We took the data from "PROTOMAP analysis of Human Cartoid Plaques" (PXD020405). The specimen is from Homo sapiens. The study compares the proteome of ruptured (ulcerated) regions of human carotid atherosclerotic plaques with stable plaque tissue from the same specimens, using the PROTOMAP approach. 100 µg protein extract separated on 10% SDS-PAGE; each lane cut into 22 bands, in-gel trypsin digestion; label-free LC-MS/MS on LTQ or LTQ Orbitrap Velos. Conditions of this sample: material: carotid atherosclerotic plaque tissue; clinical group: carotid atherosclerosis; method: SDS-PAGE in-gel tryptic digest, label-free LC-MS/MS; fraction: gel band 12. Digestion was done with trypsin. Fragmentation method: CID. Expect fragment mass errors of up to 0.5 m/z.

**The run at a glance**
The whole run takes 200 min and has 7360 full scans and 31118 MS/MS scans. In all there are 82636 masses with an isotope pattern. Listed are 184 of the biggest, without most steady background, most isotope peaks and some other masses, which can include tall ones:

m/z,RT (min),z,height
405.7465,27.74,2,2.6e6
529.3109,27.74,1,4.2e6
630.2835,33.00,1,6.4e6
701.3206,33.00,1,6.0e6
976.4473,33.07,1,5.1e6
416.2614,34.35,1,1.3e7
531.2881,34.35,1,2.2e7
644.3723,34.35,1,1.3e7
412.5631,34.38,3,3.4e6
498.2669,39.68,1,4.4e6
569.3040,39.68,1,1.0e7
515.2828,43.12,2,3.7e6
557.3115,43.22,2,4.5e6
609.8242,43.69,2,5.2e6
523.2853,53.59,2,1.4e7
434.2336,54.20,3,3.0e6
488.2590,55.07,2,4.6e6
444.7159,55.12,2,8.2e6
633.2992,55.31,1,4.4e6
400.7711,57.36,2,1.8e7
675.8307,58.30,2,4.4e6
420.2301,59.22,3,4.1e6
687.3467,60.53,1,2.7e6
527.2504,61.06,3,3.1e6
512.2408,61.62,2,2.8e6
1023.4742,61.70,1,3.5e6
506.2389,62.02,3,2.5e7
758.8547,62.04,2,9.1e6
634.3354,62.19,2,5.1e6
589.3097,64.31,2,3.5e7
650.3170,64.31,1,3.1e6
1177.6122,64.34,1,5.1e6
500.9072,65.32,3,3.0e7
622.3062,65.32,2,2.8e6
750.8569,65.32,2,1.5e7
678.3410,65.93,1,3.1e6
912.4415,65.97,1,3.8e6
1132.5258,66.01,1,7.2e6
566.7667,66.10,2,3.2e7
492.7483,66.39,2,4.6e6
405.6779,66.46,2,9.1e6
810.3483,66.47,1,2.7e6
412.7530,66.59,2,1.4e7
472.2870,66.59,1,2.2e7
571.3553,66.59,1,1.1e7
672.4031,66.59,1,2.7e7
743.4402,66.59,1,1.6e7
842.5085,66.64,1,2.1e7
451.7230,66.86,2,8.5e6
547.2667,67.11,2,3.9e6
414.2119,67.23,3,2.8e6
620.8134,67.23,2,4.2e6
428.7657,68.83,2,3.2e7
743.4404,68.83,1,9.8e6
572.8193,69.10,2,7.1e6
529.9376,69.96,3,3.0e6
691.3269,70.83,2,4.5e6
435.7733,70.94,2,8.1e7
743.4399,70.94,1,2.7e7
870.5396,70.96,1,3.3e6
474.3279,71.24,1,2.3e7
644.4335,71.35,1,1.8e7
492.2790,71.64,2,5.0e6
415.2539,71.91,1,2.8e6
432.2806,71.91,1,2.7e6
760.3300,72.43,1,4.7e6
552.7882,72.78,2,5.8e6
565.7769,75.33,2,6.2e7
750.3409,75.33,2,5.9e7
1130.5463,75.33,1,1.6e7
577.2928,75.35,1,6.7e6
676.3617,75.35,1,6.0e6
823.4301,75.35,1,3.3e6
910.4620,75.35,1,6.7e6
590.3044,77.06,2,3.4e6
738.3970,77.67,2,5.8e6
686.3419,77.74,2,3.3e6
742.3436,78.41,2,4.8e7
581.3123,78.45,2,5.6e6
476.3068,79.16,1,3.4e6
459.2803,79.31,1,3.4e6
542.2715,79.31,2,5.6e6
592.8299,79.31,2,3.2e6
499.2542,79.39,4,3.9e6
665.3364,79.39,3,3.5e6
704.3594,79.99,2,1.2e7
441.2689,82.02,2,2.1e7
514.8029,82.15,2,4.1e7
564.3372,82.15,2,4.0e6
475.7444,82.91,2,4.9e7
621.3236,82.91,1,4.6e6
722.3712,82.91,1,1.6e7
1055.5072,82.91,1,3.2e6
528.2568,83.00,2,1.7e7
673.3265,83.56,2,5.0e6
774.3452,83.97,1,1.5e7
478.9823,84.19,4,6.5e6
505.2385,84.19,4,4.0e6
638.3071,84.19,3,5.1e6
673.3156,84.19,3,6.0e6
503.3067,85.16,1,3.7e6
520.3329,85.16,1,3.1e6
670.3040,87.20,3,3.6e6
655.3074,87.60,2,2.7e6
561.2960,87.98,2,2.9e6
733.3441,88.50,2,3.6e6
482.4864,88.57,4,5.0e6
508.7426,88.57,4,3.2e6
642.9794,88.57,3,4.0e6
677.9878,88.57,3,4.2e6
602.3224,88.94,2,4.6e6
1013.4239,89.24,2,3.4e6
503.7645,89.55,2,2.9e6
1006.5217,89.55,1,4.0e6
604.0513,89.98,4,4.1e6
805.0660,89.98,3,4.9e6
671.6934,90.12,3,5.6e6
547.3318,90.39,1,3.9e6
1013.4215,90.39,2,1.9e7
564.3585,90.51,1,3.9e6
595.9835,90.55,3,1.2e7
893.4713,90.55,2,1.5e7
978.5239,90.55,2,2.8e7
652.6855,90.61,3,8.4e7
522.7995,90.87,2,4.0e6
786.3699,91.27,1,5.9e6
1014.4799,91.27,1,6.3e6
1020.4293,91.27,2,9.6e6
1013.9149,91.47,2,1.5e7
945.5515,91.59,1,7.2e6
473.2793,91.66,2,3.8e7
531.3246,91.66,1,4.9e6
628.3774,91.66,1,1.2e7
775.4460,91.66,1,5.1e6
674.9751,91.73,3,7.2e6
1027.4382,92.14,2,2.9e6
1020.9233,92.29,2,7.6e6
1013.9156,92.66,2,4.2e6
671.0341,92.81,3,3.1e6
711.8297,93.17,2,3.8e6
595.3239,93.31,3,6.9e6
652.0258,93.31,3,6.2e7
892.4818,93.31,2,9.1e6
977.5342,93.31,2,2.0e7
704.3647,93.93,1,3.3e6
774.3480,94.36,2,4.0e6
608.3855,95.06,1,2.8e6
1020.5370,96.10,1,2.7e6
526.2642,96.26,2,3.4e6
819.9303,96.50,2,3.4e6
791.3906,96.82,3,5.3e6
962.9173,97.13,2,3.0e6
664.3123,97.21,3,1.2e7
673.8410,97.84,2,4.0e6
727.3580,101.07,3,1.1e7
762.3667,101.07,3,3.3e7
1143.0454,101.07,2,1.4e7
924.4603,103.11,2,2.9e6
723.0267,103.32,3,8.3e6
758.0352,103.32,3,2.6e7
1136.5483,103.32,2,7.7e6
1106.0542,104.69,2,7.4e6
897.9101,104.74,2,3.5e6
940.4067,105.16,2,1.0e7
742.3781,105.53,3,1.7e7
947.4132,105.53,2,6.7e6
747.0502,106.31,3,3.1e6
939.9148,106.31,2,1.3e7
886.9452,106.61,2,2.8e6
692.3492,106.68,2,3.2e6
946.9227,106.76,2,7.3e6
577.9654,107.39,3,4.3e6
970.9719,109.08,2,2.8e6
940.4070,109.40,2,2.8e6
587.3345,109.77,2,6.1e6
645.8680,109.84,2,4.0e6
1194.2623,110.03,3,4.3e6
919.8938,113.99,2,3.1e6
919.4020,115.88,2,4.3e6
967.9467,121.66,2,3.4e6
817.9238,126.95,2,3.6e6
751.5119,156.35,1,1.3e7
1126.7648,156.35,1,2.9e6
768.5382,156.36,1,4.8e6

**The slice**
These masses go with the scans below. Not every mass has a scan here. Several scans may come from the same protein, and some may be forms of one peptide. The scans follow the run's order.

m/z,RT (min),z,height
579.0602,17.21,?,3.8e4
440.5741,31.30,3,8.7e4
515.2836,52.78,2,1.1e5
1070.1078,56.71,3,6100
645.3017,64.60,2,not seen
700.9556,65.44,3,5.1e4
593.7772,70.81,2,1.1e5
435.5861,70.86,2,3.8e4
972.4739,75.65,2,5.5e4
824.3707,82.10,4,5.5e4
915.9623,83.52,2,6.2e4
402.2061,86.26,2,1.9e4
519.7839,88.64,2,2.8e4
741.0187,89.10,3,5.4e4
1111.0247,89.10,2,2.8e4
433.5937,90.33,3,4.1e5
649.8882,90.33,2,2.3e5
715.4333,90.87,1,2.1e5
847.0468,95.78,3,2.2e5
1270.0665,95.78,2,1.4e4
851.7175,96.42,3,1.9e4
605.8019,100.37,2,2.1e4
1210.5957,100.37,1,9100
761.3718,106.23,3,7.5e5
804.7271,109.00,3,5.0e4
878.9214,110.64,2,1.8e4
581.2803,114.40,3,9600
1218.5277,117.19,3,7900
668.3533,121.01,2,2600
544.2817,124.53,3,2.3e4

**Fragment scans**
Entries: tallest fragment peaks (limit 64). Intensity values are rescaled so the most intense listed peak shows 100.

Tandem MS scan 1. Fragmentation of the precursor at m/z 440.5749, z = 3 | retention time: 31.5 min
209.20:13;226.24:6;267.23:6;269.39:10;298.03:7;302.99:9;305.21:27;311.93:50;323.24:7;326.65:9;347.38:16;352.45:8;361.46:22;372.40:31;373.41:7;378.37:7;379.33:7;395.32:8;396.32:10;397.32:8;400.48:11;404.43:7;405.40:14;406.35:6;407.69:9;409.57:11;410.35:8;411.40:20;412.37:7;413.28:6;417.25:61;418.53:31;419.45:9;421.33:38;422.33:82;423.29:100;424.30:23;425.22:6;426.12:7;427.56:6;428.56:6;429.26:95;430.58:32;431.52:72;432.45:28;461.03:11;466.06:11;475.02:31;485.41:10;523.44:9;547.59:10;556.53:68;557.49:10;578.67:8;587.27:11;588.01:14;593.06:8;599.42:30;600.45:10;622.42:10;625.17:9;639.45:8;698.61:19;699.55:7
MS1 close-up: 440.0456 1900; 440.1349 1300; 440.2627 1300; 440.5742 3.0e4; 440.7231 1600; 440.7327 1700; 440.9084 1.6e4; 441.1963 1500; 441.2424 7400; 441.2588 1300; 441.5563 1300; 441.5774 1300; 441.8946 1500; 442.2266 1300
Likeliest peptide: AEGILDVFQTVK
Confidence: 0.80
Assigned peaks: 347.38 is y3 | 622.42 is y5 | 311.93 is y5++ | 361.46 is y6++ | 625.17 is y11++ | 599.42 is b6 | 698.61 is b7 | 423.29 is b8++ | 600.45 is b6 isotope | 699.55 is b7 isotope

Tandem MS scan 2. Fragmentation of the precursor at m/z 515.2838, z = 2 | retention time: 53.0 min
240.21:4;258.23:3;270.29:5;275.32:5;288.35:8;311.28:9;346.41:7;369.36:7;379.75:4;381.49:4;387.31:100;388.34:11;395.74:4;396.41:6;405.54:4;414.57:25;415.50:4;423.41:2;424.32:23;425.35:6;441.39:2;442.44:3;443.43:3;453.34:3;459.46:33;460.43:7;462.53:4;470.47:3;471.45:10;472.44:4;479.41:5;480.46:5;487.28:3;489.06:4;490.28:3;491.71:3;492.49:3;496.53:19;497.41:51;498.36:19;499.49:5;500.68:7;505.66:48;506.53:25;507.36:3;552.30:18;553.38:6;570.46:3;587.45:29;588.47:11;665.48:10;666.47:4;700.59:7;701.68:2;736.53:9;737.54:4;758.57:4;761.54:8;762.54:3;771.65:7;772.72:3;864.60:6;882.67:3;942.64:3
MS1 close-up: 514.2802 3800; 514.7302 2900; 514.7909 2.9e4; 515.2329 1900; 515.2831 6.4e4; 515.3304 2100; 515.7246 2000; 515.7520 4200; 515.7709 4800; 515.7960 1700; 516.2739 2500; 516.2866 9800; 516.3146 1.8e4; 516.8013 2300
Likeliest peptide: EQALQLAQK at M+1
Confidence: 0.90
Assigned peaks: 275.32 is y2 | 346.41 is y3 | 459.46 is y4 | 587.45 is y5 | 700.59 is y6 | 771.65 is y7 | 258.23 is b2 | 240.21 is b2-H2O | 311.28 is b3-H2O | 424.32 is b4-H2O | 665.48 is b6-H2O | 736.53 is b7-H2O | 864.60 is b8-H2O | 505.66 is prec-H2O++ | 460.43 is y4 isotope | 588.47 is y5 isotope | 701.68 is y6 isotope | 772.72 is y7 isotope

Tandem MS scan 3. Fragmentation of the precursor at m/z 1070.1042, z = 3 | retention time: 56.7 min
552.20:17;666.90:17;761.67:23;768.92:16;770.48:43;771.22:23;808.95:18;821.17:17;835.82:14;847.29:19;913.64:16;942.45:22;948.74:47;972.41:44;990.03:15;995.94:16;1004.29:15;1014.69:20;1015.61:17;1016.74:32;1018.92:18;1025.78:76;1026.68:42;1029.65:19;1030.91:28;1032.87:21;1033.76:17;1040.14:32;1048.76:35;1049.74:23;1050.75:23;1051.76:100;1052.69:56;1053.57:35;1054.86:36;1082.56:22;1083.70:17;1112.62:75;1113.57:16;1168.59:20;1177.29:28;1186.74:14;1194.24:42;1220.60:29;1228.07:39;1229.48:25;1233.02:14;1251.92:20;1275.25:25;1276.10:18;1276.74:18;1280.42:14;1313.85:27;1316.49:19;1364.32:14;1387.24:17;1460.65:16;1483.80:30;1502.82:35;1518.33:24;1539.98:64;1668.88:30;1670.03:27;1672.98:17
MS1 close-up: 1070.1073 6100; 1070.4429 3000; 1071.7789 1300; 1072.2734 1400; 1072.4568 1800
Likeliest peptide: GGQGHGC(+57.02)VSGGQPSGC(+57.02)GQPESNPC(+57.02)SQSYSQR at M+1
Confidence: 0.50
Next best: GGQ(+0.98)GHGC(+57.02)VSGGQPSGC(+57.02)GQPESNPC(+57.02)SQSYSQR, probability 0.20; GGQGHGC(+57.02)VSGGQ(+0.98)PSGC(+57.02)GQPESNPC(+57.02)SQSYSQR, probability 0.10
Assigned peaks, assuming the first: 1015.61 is y8 | 1112.62 is y9 | 1313.85 is y11 | 1539.98 is y13 | 1228.07 is y23++ | 1082.56 is b12 | 1483.80 is b16 | 771.22 is b17++ | 1668.88 is b18 | 1048.76 is b22++ | 1177.29 is b24++ | 1220.60 is b25++ | 1083.70 is b12 isotope | 1113.57 is y9 isotope | 1670.03 is b18 isotope

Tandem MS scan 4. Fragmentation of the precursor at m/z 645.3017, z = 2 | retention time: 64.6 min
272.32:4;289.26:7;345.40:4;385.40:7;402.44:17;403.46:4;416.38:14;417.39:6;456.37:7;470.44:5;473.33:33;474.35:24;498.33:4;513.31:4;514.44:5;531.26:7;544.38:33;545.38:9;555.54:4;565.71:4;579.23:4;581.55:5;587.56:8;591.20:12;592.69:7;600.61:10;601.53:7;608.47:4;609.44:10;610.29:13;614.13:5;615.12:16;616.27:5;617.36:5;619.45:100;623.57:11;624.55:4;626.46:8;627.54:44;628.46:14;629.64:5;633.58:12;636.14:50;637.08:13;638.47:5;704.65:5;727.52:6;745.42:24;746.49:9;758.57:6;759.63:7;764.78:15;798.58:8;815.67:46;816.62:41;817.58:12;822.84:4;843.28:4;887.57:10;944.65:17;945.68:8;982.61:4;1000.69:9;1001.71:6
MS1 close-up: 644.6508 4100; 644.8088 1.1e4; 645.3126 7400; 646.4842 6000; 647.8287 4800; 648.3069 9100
Likeliest peptide: ASDAEGDVAALNR at M+1
Confidence: 0.85
Assigned peaks: 289.26 is y2 | 402.44 is y3 | 473.33 is y4 | 544.38 is y5 | 758.57 is y7 | 815.67 is y8 | 944.65 is y9 | 609.44 is y12++ | 345.40 is b4 | 474.35 is b5 | 531.26 is b6 | 745.42 is b8 | 887.57 is b10 | 1000.69 is b11 | 272.32 is y2-NH3 | 385.40 is y3-NH3 | 626.46 is y6-NH3 | 798.58 is y8-NH3 | 600.61 is y12-H2O++ | 513.31 is b6-H2O | 727.52 is b8-H2O | 982.61 is b11-H2O | 636.14 is prec-H2O++ | 403.46 is y3 isotope | 545.38 is y5 isotope | 746.49 is b8 isotope | 945.68 is y9 isotope | 1001.71 is b11 isotope

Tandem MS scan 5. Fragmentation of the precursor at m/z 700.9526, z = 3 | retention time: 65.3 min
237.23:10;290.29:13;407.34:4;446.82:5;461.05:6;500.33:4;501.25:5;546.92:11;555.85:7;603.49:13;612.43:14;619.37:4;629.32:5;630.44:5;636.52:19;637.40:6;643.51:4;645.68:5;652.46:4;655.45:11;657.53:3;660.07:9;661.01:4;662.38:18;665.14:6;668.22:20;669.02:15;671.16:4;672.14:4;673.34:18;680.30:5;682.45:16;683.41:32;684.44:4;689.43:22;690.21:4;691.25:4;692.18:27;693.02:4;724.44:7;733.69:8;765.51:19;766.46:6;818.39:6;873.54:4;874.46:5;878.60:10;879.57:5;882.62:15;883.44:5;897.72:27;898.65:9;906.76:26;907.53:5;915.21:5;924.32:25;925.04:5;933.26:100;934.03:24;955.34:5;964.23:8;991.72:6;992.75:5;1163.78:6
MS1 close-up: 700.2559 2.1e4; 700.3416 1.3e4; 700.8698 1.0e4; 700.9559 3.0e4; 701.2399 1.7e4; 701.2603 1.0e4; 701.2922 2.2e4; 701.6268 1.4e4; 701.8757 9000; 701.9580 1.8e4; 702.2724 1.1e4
Likeliest peptide: VHTEC(+57.02)C(+57.02)HGD(+14.02)LLEC(+57.02)ADDR
Confidence: 0.60
Next best: VHTE(+14.02)C(+57.02)C(+57.02)HGDLLEC(+57.02)ADDR, probability 0.25
Localization is not certain.
Assigned peaks, assuming the first: 290.29 is y2 | 636.52 is y5 | 765.51 is y6 | 878.60 is y7 | 991.72 is y8 | 882.62 is y14++ | 933.26 is y15++ | 668.22 is y16+++ | 237.23 is b2 | 555.85 is b9++ | 612.43 is b10++ | 733.69 is b12++ | 906.76 is b15++ | 964.23 is b16++ | 619.37 is y5-NH3 | 546.92 is b9-H2O++ | 603.49 is b10-H2O++ | 660.07 is b11-H2O++ | 897.72 is b15-H2O++ | 924.32 is b7 or y15-H2O++ | 637.40 is y5 isotope | 766.46 is y6 isotope | 879.57 is y7 isotope | 992.75 is y8 isotope

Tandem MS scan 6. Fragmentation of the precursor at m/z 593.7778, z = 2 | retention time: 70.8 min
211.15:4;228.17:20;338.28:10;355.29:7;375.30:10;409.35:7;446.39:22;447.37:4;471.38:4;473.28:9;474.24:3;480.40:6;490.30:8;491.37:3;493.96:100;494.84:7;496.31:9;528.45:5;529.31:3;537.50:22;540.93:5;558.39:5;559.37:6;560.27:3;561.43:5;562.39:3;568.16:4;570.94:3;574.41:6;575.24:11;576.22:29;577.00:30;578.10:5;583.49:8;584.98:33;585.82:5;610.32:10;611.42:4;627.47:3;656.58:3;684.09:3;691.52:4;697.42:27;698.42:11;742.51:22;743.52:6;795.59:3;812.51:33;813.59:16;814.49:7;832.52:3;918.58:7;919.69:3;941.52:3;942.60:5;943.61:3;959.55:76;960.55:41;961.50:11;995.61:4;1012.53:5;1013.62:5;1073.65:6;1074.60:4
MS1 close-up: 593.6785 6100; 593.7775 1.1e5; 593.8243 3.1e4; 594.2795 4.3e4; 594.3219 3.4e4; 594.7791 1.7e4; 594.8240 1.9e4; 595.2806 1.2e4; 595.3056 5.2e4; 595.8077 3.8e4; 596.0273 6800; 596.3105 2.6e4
Likeliest peptide: INFDSNSAYR
Confidence: 0.99
Assigned peaks: 338.28 is y2 | 409.35 is y3 | 496.31 is y4 | 610.32 is y5 | 697.42 is y6 | 812.51 is y7 | 959.55 is y8 | 480.40 is y8++ | 1073.65 is y9 | 537.50 is y9++ | 228.17 is b2 | 375.30 is b3 | 490.30 is b4 | 691.52 is b6 | 1012.53 is b9 | 941.52 is y8-H2O | 211.15 is b2-NH3 | 473.28 is b4-NH3 | 559.37 is b5-H2O | 832.52 is b8-NH3 | 584.98 is prec-H2O++ | 474.24 is b4-NH3 isotope | 491.37 is b4 isotope | 611.42 is y5 isotope | 698.42 is y6 isotope | 813.59 is y7 isotope | 960.55 is y8 isotope | 1074.60 is y9 isotope

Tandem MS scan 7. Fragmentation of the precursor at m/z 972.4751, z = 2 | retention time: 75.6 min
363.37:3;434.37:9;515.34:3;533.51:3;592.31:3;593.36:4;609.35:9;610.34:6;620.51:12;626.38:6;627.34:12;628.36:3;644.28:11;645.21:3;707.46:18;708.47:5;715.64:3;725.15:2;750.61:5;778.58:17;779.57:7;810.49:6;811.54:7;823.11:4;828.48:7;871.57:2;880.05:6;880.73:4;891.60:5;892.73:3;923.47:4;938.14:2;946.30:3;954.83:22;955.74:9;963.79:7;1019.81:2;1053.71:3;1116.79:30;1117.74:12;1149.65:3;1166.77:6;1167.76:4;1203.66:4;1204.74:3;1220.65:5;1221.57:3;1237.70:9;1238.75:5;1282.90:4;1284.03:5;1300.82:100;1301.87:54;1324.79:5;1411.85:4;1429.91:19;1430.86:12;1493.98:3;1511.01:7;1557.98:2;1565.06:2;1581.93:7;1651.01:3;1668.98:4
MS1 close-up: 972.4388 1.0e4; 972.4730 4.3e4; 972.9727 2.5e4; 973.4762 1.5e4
Likeliest peptide: ANNSQEPSPQLASSVASTR
Confidence: 0.99
Assigned peaks: 363.37 is y3 | 434.37 is y4 | 533.51 is y5 | 620.51 is y6 | 707.46 is y7 | 778.58 is y8 | 891.60 is y9 | 1019.81 is y10 | 1116.79 is y11 | 1300.82 is y13 | 1429.91 is y14 | 715.64 is y14++ | 1557.98 is y15 | 823.11 is y16++ | 880.05 is y17++ | 515.34 is b5 | 644.28 is b6 | 828.48 is b8 | 1053.71 is b10 | 1166.77 is b11 | 1237.70 is b12 | 1324.79 is b13 | 1511.01 is b15 | 1581.93 is b16 | 1668.98 is b17 | 1282.90 is y13-H2O | 626.38 is b6-H2O | 627.34 is b6-NH3 | 810.49 is b8-H2O | 811.54 is b8-NH3 | 1149.65 is b11-NH3 | 1220.65 is b12-NH3 | 1493.98 is b15-NH3 | 1651.01 is b17-H2O | 963.79 is prec-H2O++ | 628.36 is b6-NH3 isotope | 645.21 is b6 isotope | 708.47 is y7 isotope | 892.73 is y9 isotope | 1117.74 is y11 isotope | 1167.76 is b11 isotope | 1221.57 is b12-NH3 isotope | 1238.75 is b12 isotope | 1301.87 is y13 isotope | 1430.86 is y14 isotope

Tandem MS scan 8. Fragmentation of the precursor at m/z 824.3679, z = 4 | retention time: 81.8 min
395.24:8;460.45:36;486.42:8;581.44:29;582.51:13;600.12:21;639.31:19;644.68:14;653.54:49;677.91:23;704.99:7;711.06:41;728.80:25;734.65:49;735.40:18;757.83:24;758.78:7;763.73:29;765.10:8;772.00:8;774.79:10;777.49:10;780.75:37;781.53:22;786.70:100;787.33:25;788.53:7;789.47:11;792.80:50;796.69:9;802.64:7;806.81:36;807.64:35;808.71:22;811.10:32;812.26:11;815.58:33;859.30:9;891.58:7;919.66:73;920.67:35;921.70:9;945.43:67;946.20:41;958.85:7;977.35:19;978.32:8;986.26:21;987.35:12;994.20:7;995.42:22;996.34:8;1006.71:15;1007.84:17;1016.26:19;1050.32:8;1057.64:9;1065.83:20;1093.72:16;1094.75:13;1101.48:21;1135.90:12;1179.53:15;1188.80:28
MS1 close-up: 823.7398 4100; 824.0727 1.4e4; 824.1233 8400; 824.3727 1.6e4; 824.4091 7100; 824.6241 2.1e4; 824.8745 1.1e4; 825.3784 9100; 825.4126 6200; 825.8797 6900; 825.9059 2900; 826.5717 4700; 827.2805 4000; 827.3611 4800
Likeliest peptide: EFHHGPDPTDTAPGEQ(+0.98)AQDVASSPPESSFQK
Confidence: 0.60
Next best: EFHHGPDPTDTAPGEQAQ(+0.98)DVASSPPESSFQK, probability 0.15
Localization is not certain.
Assigned peaks, assuming the first: 919.66 is y8 | 460.45 is y8++ | 789.47 is y15++ | 995.42 is y19++ | 653.54 is b12++ | 859.30 is b16++ | 958.85 is b18++ | 1065.83 is b20++ | 711.06 is b20+++ | 1101.48 is b21++ | 1188.80 is b23++ | 792.80 is b23+++ | 1179.53 is b23-H2O++ | 920.67 is y8 isotope

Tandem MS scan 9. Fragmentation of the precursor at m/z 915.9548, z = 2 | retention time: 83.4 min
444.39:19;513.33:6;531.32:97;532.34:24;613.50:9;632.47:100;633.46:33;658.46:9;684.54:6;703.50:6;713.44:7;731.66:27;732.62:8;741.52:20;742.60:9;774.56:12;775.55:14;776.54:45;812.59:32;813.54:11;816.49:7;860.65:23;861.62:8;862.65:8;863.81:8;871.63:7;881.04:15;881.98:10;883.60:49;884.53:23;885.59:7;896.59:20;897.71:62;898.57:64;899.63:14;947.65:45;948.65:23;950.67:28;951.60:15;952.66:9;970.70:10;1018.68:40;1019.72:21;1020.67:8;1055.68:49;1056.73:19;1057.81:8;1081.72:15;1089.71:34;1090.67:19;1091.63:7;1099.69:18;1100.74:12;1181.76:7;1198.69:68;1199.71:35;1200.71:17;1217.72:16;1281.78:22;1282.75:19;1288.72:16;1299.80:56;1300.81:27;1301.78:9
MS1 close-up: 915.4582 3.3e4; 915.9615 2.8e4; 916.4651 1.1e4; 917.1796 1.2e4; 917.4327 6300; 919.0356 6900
Likeliest peptide: VAELEAQAASEVTPTGEK at M+1
Confidence: 0.90
Assigned peaks: 531.32 is y5 | 632.47 is y6 | 731.66 is y7 | 860.65 is y8 | 947.65 is y9 | 1018.68 is y10 | 1089.71 is y11 | 1217.72 is y12 | 1288.72 is y13 | 613.50 is b6 | 741.52 is b7 | 812.59 is b8 | 883.60 is b9 | 970.70 is b10 | 1099.69 is b11 | 1198.69 is b12 | 1299.80 is b13 | 513.33 is y5-H2O | 1081.72 is b11-H2O | 1181.76 is b12-NH3 | 1281.78 is b13-H2O | 532.34 is y5 isotope | 633.46 is y6 isotope | 732.62 is y7 isotope | 742.60 is b7 isotope | 813.54 is b8 isotope | 861.62 is y8 isotope | 884.53 is b9 isotope | 948.65 is y9 isotope | 1019.72 is y10 isotope | 1090.67 is y11 isotope | 1100.74 is b11 isotope | 1199.71 is b12 isotope | 1300.81 is b13 isotope

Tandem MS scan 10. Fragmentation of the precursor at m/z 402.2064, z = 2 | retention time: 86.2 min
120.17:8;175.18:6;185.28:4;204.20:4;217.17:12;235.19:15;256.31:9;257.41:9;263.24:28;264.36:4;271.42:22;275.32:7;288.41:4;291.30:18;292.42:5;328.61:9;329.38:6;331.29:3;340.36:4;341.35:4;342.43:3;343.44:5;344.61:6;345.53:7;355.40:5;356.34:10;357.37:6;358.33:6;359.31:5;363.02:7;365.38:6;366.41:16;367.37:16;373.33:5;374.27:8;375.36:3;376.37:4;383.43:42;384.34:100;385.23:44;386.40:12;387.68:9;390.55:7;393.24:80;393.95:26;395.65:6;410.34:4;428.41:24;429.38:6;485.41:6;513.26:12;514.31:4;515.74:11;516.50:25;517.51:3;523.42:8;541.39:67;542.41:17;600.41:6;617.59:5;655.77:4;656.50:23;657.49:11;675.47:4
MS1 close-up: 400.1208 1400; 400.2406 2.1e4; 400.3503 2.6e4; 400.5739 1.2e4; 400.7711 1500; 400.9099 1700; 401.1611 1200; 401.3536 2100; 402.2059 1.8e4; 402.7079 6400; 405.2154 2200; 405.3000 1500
Likeliest peptide: FDLHSGK
Confidence: 0.99
Assigned peaks: 204.20 is y2 | 291.30 is y3 | 428.41 is y4 | 541.39 is y5 | 271.42 is y5++ | 656.50 is y6 | 263.24 is b2 | 376.37 is b3 | 513.26 is b4 | 257.41 is b4++ | 600.41 is b5 | 410.34 is y4-H2O | 523.42 is y5-H2O | 235.19 is a2 | 485.41 is a4 | 393.24 is prec-H2O++ | 429.38 is y4 isotope | 514.31 is b4 isotope | 542.41 is y5 isotope

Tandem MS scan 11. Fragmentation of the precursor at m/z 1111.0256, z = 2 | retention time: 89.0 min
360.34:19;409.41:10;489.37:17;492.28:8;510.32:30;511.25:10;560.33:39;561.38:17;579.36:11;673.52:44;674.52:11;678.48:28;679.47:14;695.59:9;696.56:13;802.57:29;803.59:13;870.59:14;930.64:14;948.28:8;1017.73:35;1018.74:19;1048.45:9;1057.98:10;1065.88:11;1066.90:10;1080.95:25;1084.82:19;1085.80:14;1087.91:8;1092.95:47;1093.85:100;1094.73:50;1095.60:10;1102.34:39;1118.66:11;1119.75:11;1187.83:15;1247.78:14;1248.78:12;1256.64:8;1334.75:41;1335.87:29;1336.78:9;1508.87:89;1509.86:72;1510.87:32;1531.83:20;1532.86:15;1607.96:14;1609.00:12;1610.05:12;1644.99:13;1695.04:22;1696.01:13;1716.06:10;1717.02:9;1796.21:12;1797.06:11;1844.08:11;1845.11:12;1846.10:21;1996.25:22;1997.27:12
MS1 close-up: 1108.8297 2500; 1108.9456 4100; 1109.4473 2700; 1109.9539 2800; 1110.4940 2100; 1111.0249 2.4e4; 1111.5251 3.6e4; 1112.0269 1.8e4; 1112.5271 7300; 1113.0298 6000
Likeliest peptide: QPTVTSVC(+71.04)SETSQELAEGQR
Confidence: 0.90
Assigned peaks: 360.34 is y3 | 489.37 is y4 | 560.33 is y5 | 673.52 is y6 | 802.57 is y7 | 930.64 is y8 | 1017.73 is y9 | 1118.66 is y10 | 1247.78 is y11 | 1334.75 is y12 | 1508.87 is y13 | 1607.96 is y14 | 1695.04 is y15 | 948.28 is y17++ | 409.41 is b4-NH3 | 510.32 is b5-NH3 | 695.59 is b7-H2O | 696.56 is b7-NH3 | 870.59 is b8-NH3 | 1531.83 is b14-NH3 | 1844.08 is b17-H2O | 1102.34 is prec-H2O++ | 511.25 is b5-NH3 isotope | 561.38 is y5 isotope | 674.52 is y6 isotope | 803.59 is y7 isotope | 1018.74 is y9 isotope | 1248.78 is y11 isotope | 1335.87 is y12 isotope | 1509.86 is y13 isotope | 1532.86 is b14-NH3 isotope | 1609.00 is y14 isotope | 1696.01 is y15 isotope | 1845.11 is b17-H2O isotope

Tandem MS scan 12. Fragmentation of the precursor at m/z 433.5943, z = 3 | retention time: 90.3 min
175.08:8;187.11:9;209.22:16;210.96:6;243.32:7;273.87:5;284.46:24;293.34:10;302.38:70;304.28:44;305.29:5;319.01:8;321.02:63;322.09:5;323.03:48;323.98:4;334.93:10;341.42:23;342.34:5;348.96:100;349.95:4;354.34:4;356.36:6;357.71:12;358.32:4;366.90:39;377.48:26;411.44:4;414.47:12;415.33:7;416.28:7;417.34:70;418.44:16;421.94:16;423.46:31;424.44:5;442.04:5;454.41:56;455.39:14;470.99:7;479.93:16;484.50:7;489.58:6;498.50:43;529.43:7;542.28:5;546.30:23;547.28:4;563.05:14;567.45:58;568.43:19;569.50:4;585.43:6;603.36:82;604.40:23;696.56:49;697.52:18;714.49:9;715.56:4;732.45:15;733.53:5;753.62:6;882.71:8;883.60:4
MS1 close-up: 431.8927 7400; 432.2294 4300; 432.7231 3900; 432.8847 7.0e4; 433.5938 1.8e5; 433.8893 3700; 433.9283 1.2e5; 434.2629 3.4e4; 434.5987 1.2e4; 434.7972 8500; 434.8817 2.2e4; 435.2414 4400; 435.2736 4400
Likeliest peptide: KLVILEGELER
Confidence: 0.99
Assigned peaks: 304.28 is y2 | 417.34 is y3 | 209.22 is y3++ | 546.30 is y4 | 273.87 is y4++ | 603.36 is y5 | 302.38 is y5++ | 732.45 is y6 | 366.90 is y6++ | 423.46 is y7++ | 479.93 is y8++ | 341.42 is b3 | 454.41 is b4 | 567.45 is b5 | 284.46 is b5++ | 696.56 is b6 | 348.96 is b6++ | 753.62 is b7 | 377.48 is b7++ | 882.71 is b8 | 442.04 is b8++ | 498.50 is b9++ | 563.05 is b10++ | 585.43 is y5-H2O | 293.34 is y5-H2O++ | 414.47 is y7-H2O++ | 418.44 is y3 isotope | 455.39 is b4 isotope | 547.28 is y4 isotope | 568.43 is b5 isotope | 604.40 is y5 isotope | 697.52 is b6 isotope | 733.53 is y6 isotope | 883.60 is b8 isotope

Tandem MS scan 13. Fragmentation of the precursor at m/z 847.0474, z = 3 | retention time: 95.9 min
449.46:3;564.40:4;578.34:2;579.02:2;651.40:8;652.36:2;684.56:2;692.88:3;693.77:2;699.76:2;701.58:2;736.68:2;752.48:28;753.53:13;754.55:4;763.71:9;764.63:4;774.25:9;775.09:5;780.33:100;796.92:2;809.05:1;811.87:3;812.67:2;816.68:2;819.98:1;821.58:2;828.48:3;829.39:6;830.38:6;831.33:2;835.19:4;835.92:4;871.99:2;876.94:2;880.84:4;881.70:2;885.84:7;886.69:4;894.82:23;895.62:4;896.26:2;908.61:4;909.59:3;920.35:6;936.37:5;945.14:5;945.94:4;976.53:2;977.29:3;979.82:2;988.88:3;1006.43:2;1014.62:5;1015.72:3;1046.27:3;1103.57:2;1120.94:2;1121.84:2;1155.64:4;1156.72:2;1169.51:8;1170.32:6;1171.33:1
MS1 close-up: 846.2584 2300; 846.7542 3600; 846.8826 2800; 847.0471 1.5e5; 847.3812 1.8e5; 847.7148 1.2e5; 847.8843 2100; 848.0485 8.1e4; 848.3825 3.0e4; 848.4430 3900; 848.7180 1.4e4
Likeliest peptide: DSPC(+57.02)QLEALKLESC(+57.02)GVTSDNC(+57.02)R
Confidence: 0.99
Assigned peaks: 449.46 is y3 | 564.40 is y4 | 651.40 is y5 | 752.48 is y6 | 908.61 is y8 | 1155.64 is y10 | 763.71 is y13++ | 701.58 is b6 | 1014.62 is b9 | 894.82 is b16++ | 945.14 is b17++ | 1046.27 is b19++ | 652.36 is y5 isotope | 753.53 is y6 isotope | 909.59 is y8 isotope | 1015.72 is b9 isotope | 1156.72 is y10 isotope

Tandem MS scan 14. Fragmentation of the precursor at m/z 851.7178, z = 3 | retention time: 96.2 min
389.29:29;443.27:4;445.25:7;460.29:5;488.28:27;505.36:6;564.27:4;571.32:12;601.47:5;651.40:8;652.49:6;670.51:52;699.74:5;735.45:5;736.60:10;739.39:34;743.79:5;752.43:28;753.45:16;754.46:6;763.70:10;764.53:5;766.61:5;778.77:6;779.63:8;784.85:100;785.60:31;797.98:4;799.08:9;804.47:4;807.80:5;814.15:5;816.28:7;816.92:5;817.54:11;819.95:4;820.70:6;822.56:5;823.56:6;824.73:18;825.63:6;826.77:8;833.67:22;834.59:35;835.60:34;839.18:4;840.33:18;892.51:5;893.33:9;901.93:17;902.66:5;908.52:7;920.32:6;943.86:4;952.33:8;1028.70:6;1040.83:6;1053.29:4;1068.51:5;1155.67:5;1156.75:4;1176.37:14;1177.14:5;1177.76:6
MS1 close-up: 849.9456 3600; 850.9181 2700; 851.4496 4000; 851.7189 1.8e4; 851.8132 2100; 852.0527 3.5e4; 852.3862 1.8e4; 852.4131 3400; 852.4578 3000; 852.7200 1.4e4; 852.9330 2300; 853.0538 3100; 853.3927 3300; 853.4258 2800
Compared with scan 13, this peptide measures about 14.01 Da heavier. Recurring here: that scan's y4, y5, y6, y8 and y13++. Moved by the same mass, divided by the ion's charge: scan 13's b17++ to 952.33.
Likeliest peptide: DSPC(+71.04)QLEALKLESC(+57.02)GVTSDNC(+57.02)R
Confidence: 0.70
Assigned peaks: 564.27 is y4 | 651.40 is y5 | 752.43 is y6 | 908.52 is y8 | 1068.51 is y9 | 763.70 is y13++ | 819.95 is y14++ | 1176.37 is y20++ | 784.85 is y20+++ | 823.56 is b14++ | 952.33 is b17++ | 753.45 is y6 isotope

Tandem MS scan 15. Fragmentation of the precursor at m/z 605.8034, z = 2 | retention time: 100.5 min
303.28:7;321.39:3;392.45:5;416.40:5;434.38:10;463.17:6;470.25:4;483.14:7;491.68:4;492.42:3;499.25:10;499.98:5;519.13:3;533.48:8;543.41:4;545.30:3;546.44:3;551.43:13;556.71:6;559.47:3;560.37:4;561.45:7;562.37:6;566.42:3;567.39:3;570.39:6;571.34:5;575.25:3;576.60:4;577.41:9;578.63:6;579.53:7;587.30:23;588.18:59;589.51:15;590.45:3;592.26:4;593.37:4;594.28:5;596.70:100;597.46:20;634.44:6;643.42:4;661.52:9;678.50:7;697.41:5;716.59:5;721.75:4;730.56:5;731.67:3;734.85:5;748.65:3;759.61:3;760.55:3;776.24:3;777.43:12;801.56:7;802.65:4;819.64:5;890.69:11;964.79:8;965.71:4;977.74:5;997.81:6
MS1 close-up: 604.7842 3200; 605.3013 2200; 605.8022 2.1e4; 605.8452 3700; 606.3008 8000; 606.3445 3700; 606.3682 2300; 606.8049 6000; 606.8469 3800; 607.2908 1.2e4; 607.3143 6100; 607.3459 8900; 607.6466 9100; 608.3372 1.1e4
Likeliest peptide: DLYANTVLSGGT
Confidence: 0.99
Assigned peaks: 321.39 is y4 | 434.38 is y5 | 533.48 is y6 | 634.44 is y7 | 748.65 is y8 | 819.64 is y9 | 392.45 is b3 | 577.41 is b5 | 678.50 is b6 | 777.43 is b7 | 890.69 is b8 | 977.74 is b9 | 303.28 is y4-H2O | 416.40 is y5-H2O | 730.56 is y8-H2O | 801.56 is y9-H2O | 559.47 is b5-H2O | 560.37 is b5-NH3 | 661.52 is b6-NH3 | 760.55 is b7-NH3 | 596.70 is prec-H2O++ | 731.67 is y8-H2O isotope

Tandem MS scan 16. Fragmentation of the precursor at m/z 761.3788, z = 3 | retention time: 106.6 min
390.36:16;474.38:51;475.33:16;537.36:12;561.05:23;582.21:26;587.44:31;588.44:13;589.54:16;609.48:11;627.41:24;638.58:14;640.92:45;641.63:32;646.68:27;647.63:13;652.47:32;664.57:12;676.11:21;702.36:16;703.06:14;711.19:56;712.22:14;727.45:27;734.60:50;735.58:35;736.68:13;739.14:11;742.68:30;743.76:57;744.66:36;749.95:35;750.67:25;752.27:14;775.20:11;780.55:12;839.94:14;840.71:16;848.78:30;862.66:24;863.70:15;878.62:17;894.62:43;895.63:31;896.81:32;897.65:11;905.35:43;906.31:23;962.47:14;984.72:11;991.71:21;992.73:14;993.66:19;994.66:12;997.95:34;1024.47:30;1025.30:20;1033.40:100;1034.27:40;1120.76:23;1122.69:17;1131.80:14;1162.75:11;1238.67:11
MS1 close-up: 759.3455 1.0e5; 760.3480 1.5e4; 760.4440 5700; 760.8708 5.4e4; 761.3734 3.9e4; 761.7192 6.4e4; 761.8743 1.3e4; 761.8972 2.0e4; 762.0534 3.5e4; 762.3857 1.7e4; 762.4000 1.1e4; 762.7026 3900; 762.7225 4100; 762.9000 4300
Likeliest peptide: APVQNEAPALGGGEYQEPGGNVK
Confidence: 0.40
Assigned peaks: 474.38 is y5 | 561.05 is y10++ | 589.54 is y11++ | 703.06 is y14++ | 1162.75 is b13 | 905.35 is b18++ | 646.68 is y13++ or b14++ | 991.71 is b10 or y9 | 475.33 is y5 isotope

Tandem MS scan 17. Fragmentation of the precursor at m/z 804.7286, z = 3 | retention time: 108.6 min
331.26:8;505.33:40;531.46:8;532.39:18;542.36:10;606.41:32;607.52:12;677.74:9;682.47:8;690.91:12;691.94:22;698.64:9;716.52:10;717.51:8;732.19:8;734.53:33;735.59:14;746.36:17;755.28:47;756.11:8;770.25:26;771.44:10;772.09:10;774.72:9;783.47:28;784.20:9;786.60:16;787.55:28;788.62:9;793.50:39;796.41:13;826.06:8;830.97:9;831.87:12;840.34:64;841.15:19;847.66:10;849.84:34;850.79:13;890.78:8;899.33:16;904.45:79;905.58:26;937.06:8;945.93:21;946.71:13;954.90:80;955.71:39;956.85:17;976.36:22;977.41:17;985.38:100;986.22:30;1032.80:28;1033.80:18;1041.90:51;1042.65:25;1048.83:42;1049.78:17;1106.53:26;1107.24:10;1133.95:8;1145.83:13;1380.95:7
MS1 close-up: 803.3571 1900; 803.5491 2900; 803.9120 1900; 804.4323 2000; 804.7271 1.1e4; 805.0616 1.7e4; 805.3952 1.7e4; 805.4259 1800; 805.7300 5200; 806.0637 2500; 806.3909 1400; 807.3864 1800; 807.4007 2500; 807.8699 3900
Likeliest peptide: SNELGDVGVHC(+57.02)VLQGLQTPSC(+71.04)K
Confidence: 0.70
Assigned peaks: 505.33 is y4 | 606.41 is y5 | 734.53 is y6 | 847.66 is y7 | 904.45 is y8 | 1145.83 is y10 | 849.84 is y15++ | 899.33 is y16++ | 985.38 is y18++ | 1041.90 is y19++ | 1106.53 is y20++ | 331.26 is b3 | 1380.95 is b13 | 690.91 is b13++ | 755.28 is b14++ | 783.47 is b15++ | 840.34 is b16++ | 954.90 is b18++ | 1133.95 is b21++ | 716.52 is y6-H2O | 830.97 is b16-H2O++ | 1032.80 is y9 or y19-H2O++ | 607.52 is y5 isotope | 735.59 is y6 isotope | 905.58 is y8 isotope

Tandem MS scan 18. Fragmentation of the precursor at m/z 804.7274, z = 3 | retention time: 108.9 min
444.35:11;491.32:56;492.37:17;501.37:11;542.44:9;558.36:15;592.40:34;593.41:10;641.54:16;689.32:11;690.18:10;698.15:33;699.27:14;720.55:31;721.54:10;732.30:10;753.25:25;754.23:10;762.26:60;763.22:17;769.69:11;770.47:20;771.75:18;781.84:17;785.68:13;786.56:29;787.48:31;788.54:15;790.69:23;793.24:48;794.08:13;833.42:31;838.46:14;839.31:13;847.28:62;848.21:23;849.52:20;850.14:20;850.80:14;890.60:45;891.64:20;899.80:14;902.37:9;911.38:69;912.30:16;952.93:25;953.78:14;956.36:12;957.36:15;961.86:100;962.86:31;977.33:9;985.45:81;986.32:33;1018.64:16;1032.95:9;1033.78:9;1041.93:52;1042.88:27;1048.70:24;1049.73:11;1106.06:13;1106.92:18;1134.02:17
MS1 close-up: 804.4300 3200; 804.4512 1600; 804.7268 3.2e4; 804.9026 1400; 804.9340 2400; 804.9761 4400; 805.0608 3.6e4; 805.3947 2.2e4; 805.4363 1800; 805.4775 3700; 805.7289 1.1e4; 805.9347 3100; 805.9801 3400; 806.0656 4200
Likeliest peptide: none found

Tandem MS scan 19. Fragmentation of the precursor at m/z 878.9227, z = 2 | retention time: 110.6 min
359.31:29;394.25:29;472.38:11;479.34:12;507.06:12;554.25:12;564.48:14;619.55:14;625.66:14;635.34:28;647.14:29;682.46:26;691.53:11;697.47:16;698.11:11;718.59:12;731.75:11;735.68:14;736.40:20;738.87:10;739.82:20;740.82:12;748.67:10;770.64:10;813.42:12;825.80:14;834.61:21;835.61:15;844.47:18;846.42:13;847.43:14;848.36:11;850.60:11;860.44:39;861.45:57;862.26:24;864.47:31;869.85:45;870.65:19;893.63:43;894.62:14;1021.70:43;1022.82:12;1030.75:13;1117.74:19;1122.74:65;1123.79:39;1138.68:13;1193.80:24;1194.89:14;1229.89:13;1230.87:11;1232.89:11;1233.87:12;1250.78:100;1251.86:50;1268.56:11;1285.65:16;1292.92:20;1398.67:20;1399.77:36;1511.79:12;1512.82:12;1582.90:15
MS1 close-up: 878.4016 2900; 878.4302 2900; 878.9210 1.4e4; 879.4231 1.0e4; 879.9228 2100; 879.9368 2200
Likeliest peptide: DYDIGATQC(+57.02)NFILAR
Confidence: 0.99
Assigned peaks: 359.31 is y3 | 472.38 is y4 | 619.55 is y5 | 893.63 is y7 | 1021.70 is y8 | 1122.74 is y9 | 1193.80 is y10 | 1250.78 is y11 | 682.46 is y12++ | 394.25 is b3 | 564.48 is b5 | 635.34 is b6 | 736.40 is b7 | 864.47 is b8 | 1138.68 is b10 | 1285.65 is b11 | 1398.67 is b12 | 1511.79 is b13 | 1582.90 is b14 | 846.42 is b8-H2O | 847.43 is b8-NH3 | 1268.56 is b11-NH3 | 479.34 is a4 | 869.85 is prec-H2O++ | 894.62 is y7 isotope | 1022.82 is y8 isotope | 1123.79 is y9 isotope | 1194.89 is y10 isotope | 1251.86 is y11 isotope | 1512.82 is b13 isotope

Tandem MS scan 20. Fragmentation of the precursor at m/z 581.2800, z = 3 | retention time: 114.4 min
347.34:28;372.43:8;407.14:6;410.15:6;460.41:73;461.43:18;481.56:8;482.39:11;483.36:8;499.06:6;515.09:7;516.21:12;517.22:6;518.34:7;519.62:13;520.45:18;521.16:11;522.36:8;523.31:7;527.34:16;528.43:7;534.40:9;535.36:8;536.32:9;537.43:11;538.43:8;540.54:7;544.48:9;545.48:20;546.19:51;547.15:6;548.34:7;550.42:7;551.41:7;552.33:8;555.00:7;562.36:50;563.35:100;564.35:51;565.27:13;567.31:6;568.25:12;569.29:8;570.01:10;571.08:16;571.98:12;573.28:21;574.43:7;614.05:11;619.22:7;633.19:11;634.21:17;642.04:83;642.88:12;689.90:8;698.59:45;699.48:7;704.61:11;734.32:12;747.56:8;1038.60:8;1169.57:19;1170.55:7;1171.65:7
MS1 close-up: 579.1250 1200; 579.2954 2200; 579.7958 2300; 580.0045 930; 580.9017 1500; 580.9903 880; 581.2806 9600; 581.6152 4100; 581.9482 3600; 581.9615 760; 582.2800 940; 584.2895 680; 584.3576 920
Likeliest peptide: not identified

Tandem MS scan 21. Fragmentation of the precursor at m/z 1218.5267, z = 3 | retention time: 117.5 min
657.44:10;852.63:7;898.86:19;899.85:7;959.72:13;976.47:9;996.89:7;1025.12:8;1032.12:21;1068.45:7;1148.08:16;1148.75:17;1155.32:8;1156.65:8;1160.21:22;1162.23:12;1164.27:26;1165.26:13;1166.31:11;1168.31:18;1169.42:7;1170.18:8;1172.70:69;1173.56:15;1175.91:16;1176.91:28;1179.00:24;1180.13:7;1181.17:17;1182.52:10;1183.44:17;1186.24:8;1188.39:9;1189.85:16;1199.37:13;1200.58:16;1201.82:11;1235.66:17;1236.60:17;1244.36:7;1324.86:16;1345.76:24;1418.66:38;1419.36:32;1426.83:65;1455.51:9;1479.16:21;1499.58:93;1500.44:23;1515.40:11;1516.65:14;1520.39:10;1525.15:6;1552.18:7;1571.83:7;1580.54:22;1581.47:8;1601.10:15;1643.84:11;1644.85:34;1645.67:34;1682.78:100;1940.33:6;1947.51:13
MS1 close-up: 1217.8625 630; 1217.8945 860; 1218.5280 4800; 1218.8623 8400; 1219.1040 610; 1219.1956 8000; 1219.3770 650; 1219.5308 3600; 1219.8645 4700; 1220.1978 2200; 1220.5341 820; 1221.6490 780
Likeliest peptide: no confident match

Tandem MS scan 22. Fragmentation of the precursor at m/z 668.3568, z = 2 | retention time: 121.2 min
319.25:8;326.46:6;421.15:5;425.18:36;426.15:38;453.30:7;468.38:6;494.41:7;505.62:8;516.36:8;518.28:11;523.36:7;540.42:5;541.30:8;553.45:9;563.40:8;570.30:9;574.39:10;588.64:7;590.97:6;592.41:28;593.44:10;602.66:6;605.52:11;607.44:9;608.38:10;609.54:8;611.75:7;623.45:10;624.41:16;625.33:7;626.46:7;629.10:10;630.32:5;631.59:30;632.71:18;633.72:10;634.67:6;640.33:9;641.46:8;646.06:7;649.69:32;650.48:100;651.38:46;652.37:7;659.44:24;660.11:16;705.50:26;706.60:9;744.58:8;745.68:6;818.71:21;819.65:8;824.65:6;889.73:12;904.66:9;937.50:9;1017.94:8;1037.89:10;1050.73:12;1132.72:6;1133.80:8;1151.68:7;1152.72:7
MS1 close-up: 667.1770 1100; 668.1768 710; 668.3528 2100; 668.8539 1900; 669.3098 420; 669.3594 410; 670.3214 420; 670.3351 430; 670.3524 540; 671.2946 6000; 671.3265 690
Likeliest peptide: LADFALLC(+57.02)LDGK
Confidence: 0.90
Assigned peaks: 319.25 is y3 | 592.41 is y5 | 705.50 is y6 | 818.71 is y7 | 889.73 is y8 | 1151.68 is y10 | 518.28 is b5 | 631.59 is b6 | 744.58 is b7 | 904.66 is b8 | 1132.72 is b10 | 574.39 is y5-H2O | 1133.80 is y10-H2O | 659.44 is prec-H2O++ | 593.44 is y5 isotope | 706.60 is y6 isotope | 819.65 is y7 isotope | 1152.72 is y10 isotope

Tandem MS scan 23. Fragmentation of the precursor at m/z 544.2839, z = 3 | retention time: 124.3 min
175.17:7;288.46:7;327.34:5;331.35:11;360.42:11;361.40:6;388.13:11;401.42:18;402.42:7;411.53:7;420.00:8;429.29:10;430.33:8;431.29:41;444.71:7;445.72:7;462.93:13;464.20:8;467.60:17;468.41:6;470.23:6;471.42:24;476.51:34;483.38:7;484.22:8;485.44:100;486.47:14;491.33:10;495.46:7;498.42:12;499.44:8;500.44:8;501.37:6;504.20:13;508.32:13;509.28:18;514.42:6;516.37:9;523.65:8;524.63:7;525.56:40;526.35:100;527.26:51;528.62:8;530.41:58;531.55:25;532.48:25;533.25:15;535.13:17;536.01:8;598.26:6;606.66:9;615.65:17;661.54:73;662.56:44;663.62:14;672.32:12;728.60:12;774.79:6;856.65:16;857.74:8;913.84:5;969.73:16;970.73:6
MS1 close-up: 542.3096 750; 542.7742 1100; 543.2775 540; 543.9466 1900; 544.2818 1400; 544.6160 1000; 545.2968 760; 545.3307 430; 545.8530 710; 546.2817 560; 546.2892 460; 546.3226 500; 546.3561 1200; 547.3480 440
Likeliest peptide: DSHSLTTNIMEILR at M+1
Confidence: 0.85
Assigned peaks: 288.46 is y2 | 401.42 is y3 | 530.41 is y4 | 661.54 is y5 | 331.35 is y5++ | 774.79 is y6 | 388.13 is y6++ | 495.46 is y8++ | 856.65 is b8 | 969.73 is b9 | 485.44 is b9++ | 615.65 is b11++ | 728.60 is b13++ | 420.00 is b8-H2O++ | 476.51 is b9-H2O++ | 606.66 is b11-H2O++ | 531.55 is y4 isotope | 857.74 is b8 isotope | 970.73 is b9 isotope

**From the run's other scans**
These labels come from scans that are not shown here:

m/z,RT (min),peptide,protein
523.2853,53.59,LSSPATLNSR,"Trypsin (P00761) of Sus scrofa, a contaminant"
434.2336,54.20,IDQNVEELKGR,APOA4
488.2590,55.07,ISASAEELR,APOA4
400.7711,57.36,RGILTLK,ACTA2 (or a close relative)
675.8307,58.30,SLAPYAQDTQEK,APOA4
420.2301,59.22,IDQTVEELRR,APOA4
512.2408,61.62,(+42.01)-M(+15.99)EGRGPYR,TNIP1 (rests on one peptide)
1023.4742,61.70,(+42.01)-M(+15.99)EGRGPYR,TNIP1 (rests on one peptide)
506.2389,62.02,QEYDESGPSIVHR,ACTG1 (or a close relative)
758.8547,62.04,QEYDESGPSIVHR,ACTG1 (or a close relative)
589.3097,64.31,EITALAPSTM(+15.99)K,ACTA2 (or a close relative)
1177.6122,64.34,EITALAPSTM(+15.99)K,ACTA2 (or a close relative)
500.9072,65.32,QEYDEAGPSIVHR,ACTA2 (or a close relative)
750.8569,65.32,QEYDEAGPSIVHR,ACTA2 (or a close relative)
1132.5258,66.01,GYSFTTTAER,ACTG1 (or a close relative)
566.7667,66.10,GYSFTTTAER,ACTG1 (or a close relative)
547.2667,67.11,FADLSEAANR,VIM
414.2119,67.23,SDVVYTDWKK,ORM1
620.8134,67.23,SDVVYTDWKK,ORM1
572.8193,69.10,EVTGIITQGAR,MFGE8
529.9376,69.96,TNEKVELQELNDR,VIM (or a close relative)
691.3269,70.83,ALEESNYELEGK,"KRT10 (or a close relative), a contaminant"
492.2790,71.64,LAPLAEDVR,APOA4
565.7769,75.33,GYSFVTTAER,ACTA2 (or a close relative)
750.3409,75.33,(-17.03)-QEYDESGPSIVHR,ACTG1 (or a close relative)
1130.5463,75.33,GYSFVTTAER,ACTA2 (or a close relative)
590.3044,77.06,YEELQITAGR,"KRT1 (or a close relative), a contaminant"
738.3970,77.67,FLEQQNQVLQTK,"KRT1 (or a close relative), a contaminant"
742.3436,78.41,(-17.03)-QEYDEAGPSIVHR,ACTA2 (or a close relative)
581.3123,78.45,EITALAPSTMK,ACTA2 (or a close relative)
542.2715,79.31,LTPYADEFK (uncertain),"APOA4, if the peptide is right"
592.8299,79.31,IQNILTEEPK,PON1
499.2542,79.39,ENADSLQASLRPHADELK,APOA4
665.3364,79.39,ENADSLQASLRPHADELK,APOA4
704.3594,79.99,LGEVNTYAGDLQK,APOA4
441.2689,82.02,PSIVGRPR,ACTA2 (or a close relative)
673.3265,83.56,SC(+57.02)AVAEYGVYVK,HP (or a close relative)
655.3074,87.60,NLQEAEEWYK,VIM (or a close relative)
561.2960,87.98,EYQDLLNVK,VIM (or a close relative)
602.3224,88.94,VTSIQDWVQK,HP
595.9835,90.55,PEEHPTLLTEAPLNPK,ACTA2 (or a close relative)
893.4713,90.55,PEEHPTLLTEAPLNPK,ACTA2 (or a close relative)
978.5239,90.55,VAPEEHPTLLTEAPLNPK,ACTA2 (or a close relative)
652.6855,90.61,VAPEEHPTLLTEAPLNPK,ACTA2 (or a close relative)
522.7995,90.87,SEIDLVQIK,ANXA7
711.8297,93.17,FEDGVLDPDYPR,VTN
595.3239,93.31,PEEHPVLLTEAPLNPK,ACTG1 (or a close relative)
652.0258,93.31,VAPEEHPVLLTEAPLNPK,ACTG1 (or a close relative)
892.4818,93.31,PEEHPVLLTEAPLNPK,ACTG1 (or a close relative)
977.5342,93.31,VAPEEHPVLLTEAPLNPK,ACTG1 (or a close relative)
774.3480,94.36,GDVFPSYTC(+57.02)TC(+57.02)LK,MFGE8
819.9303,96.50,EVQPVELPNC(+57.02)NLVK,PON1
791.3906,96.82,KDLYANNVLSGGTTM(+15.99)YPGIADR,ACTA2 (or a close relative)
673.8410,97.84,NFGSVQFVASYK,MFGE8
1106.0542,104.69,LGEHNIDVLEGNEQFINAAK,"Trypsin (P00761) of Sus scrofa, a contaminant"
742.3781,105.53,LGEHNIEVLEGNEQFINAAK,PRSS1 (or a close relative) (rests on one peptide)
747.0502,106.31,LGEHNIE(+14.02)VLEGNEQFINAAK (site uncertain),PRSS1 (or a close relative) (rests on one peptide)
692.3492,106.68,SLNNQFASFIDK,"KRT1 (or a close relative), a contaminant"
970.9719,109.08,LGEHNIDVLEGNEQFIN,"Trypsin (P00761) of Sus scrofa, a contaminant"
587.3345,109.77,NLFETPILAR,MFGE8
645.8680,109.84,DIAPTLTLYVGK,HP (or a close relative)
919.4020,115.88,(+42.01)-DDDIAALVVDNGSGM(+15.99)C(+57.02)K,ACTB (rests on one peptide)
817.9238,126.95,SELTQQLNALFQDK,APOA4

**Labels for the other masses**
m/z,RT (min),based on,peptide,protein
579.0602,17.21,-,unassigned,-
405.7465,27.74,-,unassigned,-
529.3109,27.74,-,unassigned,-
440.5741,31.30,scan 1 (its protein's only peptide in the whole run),AEGILDVFQTVK (uncertain),"PTPRA, if the peptide is right (rests on one peptide)"
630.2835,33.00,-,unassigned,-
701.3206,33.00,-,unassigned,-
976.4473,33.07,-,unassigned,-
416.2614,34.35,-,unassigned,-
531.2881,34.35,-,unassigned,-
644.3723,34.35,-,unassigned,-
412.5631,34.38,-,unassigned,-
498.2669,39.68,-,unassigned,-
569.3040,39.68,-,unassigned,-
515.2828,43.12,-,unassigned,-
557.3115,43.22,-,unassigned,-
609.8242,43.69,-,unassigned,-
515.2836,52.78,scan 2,EQALQLAQK at M+1,SUCLA2
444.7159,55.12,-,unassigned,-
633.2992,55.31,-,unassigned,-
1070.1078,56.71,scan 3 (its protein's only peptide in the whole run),GGQGHGC(+57.02)VSGGQPSGC(+57.02)GQPESNPC(+57.02)SQSYSQR at M+1 (only a guess),"FLG2, a contaminant, if the peptide is right (rests on one peptide)"
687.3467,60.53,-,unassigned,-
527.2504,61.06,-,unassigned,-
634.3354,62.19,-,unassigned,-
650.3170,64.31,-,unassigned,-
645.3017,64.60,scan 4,ASDAEGDVAALNR at M+1,a variant or close relative of TPM2
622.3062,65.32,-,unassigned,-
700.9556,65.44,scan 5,VHTEC(+57.02)C(+57.02)HGD(+14.02)LLEC(+57.02)ADDR (site uncertain),ALB
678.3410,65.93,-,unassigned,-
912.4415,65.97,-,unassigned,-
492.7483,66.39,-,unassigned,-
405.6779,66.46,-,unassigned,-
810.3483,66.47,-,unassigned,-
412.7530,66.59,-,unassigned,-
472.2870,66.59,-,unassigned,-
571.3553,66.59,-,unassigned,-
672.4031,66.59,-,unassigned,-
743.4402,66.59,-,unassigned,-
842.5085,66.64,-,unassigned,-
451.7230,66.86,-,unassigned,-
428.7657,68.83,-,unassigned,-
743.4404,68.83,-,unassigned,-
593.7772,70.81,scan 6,INFDSNSAYR,SUCLA2
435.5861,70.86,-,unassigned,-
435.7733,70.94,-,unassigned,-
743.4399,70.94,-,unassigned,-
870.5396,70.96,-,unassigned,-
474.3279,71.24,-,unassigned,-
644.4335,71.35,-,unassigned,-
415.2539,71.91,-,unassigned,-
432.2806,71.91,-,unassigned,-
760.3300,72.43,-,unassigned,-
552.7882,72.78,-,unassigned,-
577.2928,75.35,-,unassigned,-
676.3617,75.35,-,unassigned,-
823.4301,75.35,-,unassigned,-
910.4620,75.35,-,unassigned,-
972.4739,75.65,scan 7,ANNSQEPSPQLASSVASTR,PDLIM5
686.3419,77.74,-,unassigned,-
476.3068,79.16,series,"likely a PEG-type polymer or detergent, one of a series with steps of C2H4O",-
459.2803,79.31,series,"likely a PEG-type polymer or detergent, one of a series with steps of C2H4O",-
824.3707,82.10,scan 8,EFHHGPDPTDTAPGEQ(+0.98)AQDVASSPPESSFQK (uncertain),"ERP44, if the peptide is right"
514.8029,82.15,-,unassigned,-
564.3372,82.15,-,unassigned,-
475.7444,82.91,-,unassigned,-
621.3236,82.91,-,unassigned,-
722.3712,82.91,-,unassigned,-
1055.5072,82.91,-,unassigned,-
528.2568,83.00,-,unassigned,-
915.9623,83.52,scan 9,VAELEAQAASEVTPTGEK at M+1,HOMER3
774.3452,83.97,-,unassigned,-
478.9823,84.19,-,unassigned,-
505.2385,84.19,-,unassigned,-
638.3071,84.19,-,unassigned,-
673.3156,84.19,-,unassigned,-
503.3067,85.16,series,"likely a PEG-type polymer or detergent, one of a series with steps of C2H4O",-
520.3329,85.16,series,"likely a PEG-type polymer or detergent, one of a series with steps of C2H4O",-
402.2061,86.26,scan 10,FDLHSGK,ERP44
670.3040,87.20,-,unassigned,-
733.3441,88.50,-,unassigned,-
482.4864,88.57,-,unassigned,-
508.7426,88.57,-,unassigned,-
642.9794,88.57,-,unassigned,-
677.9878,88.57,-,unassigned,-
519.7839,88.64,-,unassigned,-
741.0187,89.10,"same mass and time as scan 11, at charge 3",QPTVTSVC(+71.04)SETSQELAEGQR,PDLIM5
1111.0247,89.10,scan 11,QPTVTSVC(+71.04)SETSQELAEGQR,PDLIM5
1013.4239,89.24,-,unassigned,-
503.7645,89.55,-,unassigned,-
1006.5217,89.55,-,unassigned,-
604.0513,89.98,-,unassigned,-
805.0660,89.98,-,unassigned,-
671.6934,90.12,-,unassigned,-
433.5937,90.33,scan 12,KLVILEGELER,TPM2 (or a close relative)
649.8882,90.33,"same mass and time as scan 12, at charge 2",KLVILEGELER,TPM2 (or a close relative)
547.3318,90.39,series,"likely a PEG-type polymer or detergent, one of a series with steps of C2H4O",-
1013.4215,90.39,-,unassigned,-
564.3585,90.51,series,"likely a PEG-type polymer or detergent, one of a series with steps of C2H4O",-
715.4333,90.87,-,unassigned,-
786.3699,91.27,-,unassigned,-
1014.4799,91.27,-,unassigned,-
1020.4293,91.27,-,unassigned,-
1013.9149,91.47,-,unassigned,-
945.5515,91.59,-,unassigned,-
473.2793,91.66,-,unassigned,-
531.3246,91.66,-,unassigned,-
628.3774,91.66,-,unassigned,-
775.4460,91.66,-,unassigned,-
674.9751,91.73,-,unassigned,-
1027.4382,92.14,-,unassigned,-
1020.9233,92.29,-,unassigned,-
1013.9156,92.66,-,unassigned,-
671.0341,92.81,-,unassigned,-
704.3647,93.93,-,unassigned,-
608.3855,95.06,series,"likely a PEG-type polymer or detergent, one of a series with steps of C2H4O",-
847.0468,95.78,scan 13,DSPC(+57.02)QLEALKLESC(+57.02)GVTSDNC(+57.02)R,RNH1
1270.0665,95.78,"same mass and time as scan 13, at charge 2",DSPC(+57.02)QLEALKLESC(+57.02)GVTSDNC(+57.02)R,RNH1
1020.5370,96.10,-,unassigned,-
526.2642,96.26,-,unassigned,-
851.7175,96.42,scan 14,DSPC(+71.04)QLEALKLESC(+57.02)GVTSDNC(+57.02)R (uncertain),"RNH1, if the peptide is right"
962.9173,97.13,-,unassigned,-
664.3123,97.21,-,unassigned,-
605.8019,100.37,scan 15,DLYANTVLSGGT,ACTG1 (or a close relative)
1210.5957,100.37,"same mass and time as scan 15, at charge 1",DLYANTVLSGGT,ACTG1 (or a close relative)
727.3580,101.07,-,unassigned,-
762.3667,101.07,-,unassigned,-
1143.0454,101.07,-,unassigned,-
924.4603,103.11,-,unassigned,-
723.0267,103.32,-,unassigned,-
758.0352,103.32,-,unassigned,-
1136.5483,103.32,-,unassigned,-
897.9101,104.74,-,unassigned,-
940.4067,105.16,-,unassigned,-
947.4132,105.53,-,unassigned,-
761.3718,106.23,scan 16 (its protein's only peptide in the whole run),APVQNEAPALGGGEYQEPGGNVK (only a guess),"BEX5, if the peptide is right (rests on one peptide)"
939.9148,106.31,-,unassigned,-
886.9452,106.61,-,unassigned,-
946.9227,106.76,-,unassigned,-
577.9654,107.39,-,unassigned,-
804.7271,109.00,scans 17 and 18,SNELGDVGVHC(+57.02)VLQGLQTPSC(+71.04)K (uncertain),"RNH1, if the peptide is right"
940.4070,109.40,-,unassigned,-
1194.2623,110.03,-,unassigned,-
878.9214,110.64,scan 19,DYDIGATQC(+57.02)NFILAR,AEBP1
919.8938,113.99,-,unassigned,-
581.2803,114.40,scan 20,unassigned,-
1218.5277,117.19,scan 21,unassigned,-
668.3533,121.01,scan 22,LADFALLC(+57.02)LDGK,LTF
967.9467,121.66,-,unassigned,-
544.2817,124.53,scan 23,DSHSLTTNIMEILR at M+1,FGA
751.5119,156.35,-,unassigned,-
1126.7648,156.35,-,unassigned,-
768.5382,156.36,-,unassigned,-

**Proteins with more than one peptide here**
- Scans 2 and 6: 2 peptides of Succinate--CoA ligase [ADP-forming] subunit beta, mitochondrial (SUCLA2, Q9P2R7). These scans cover residues 217-225 and 275-284 of its 463 residues.
- Scans 4 and 12: 2 peptides of Tropomyosin beta chain (TPM2, P07951) or of its close relatives.
- Scans 7 and 11: 2 peptides of PDZ and LIM domain protein 5 (PDLIM5, Q96HC4). These scans cover residues 206-225 and 306-324 of its 596 residues.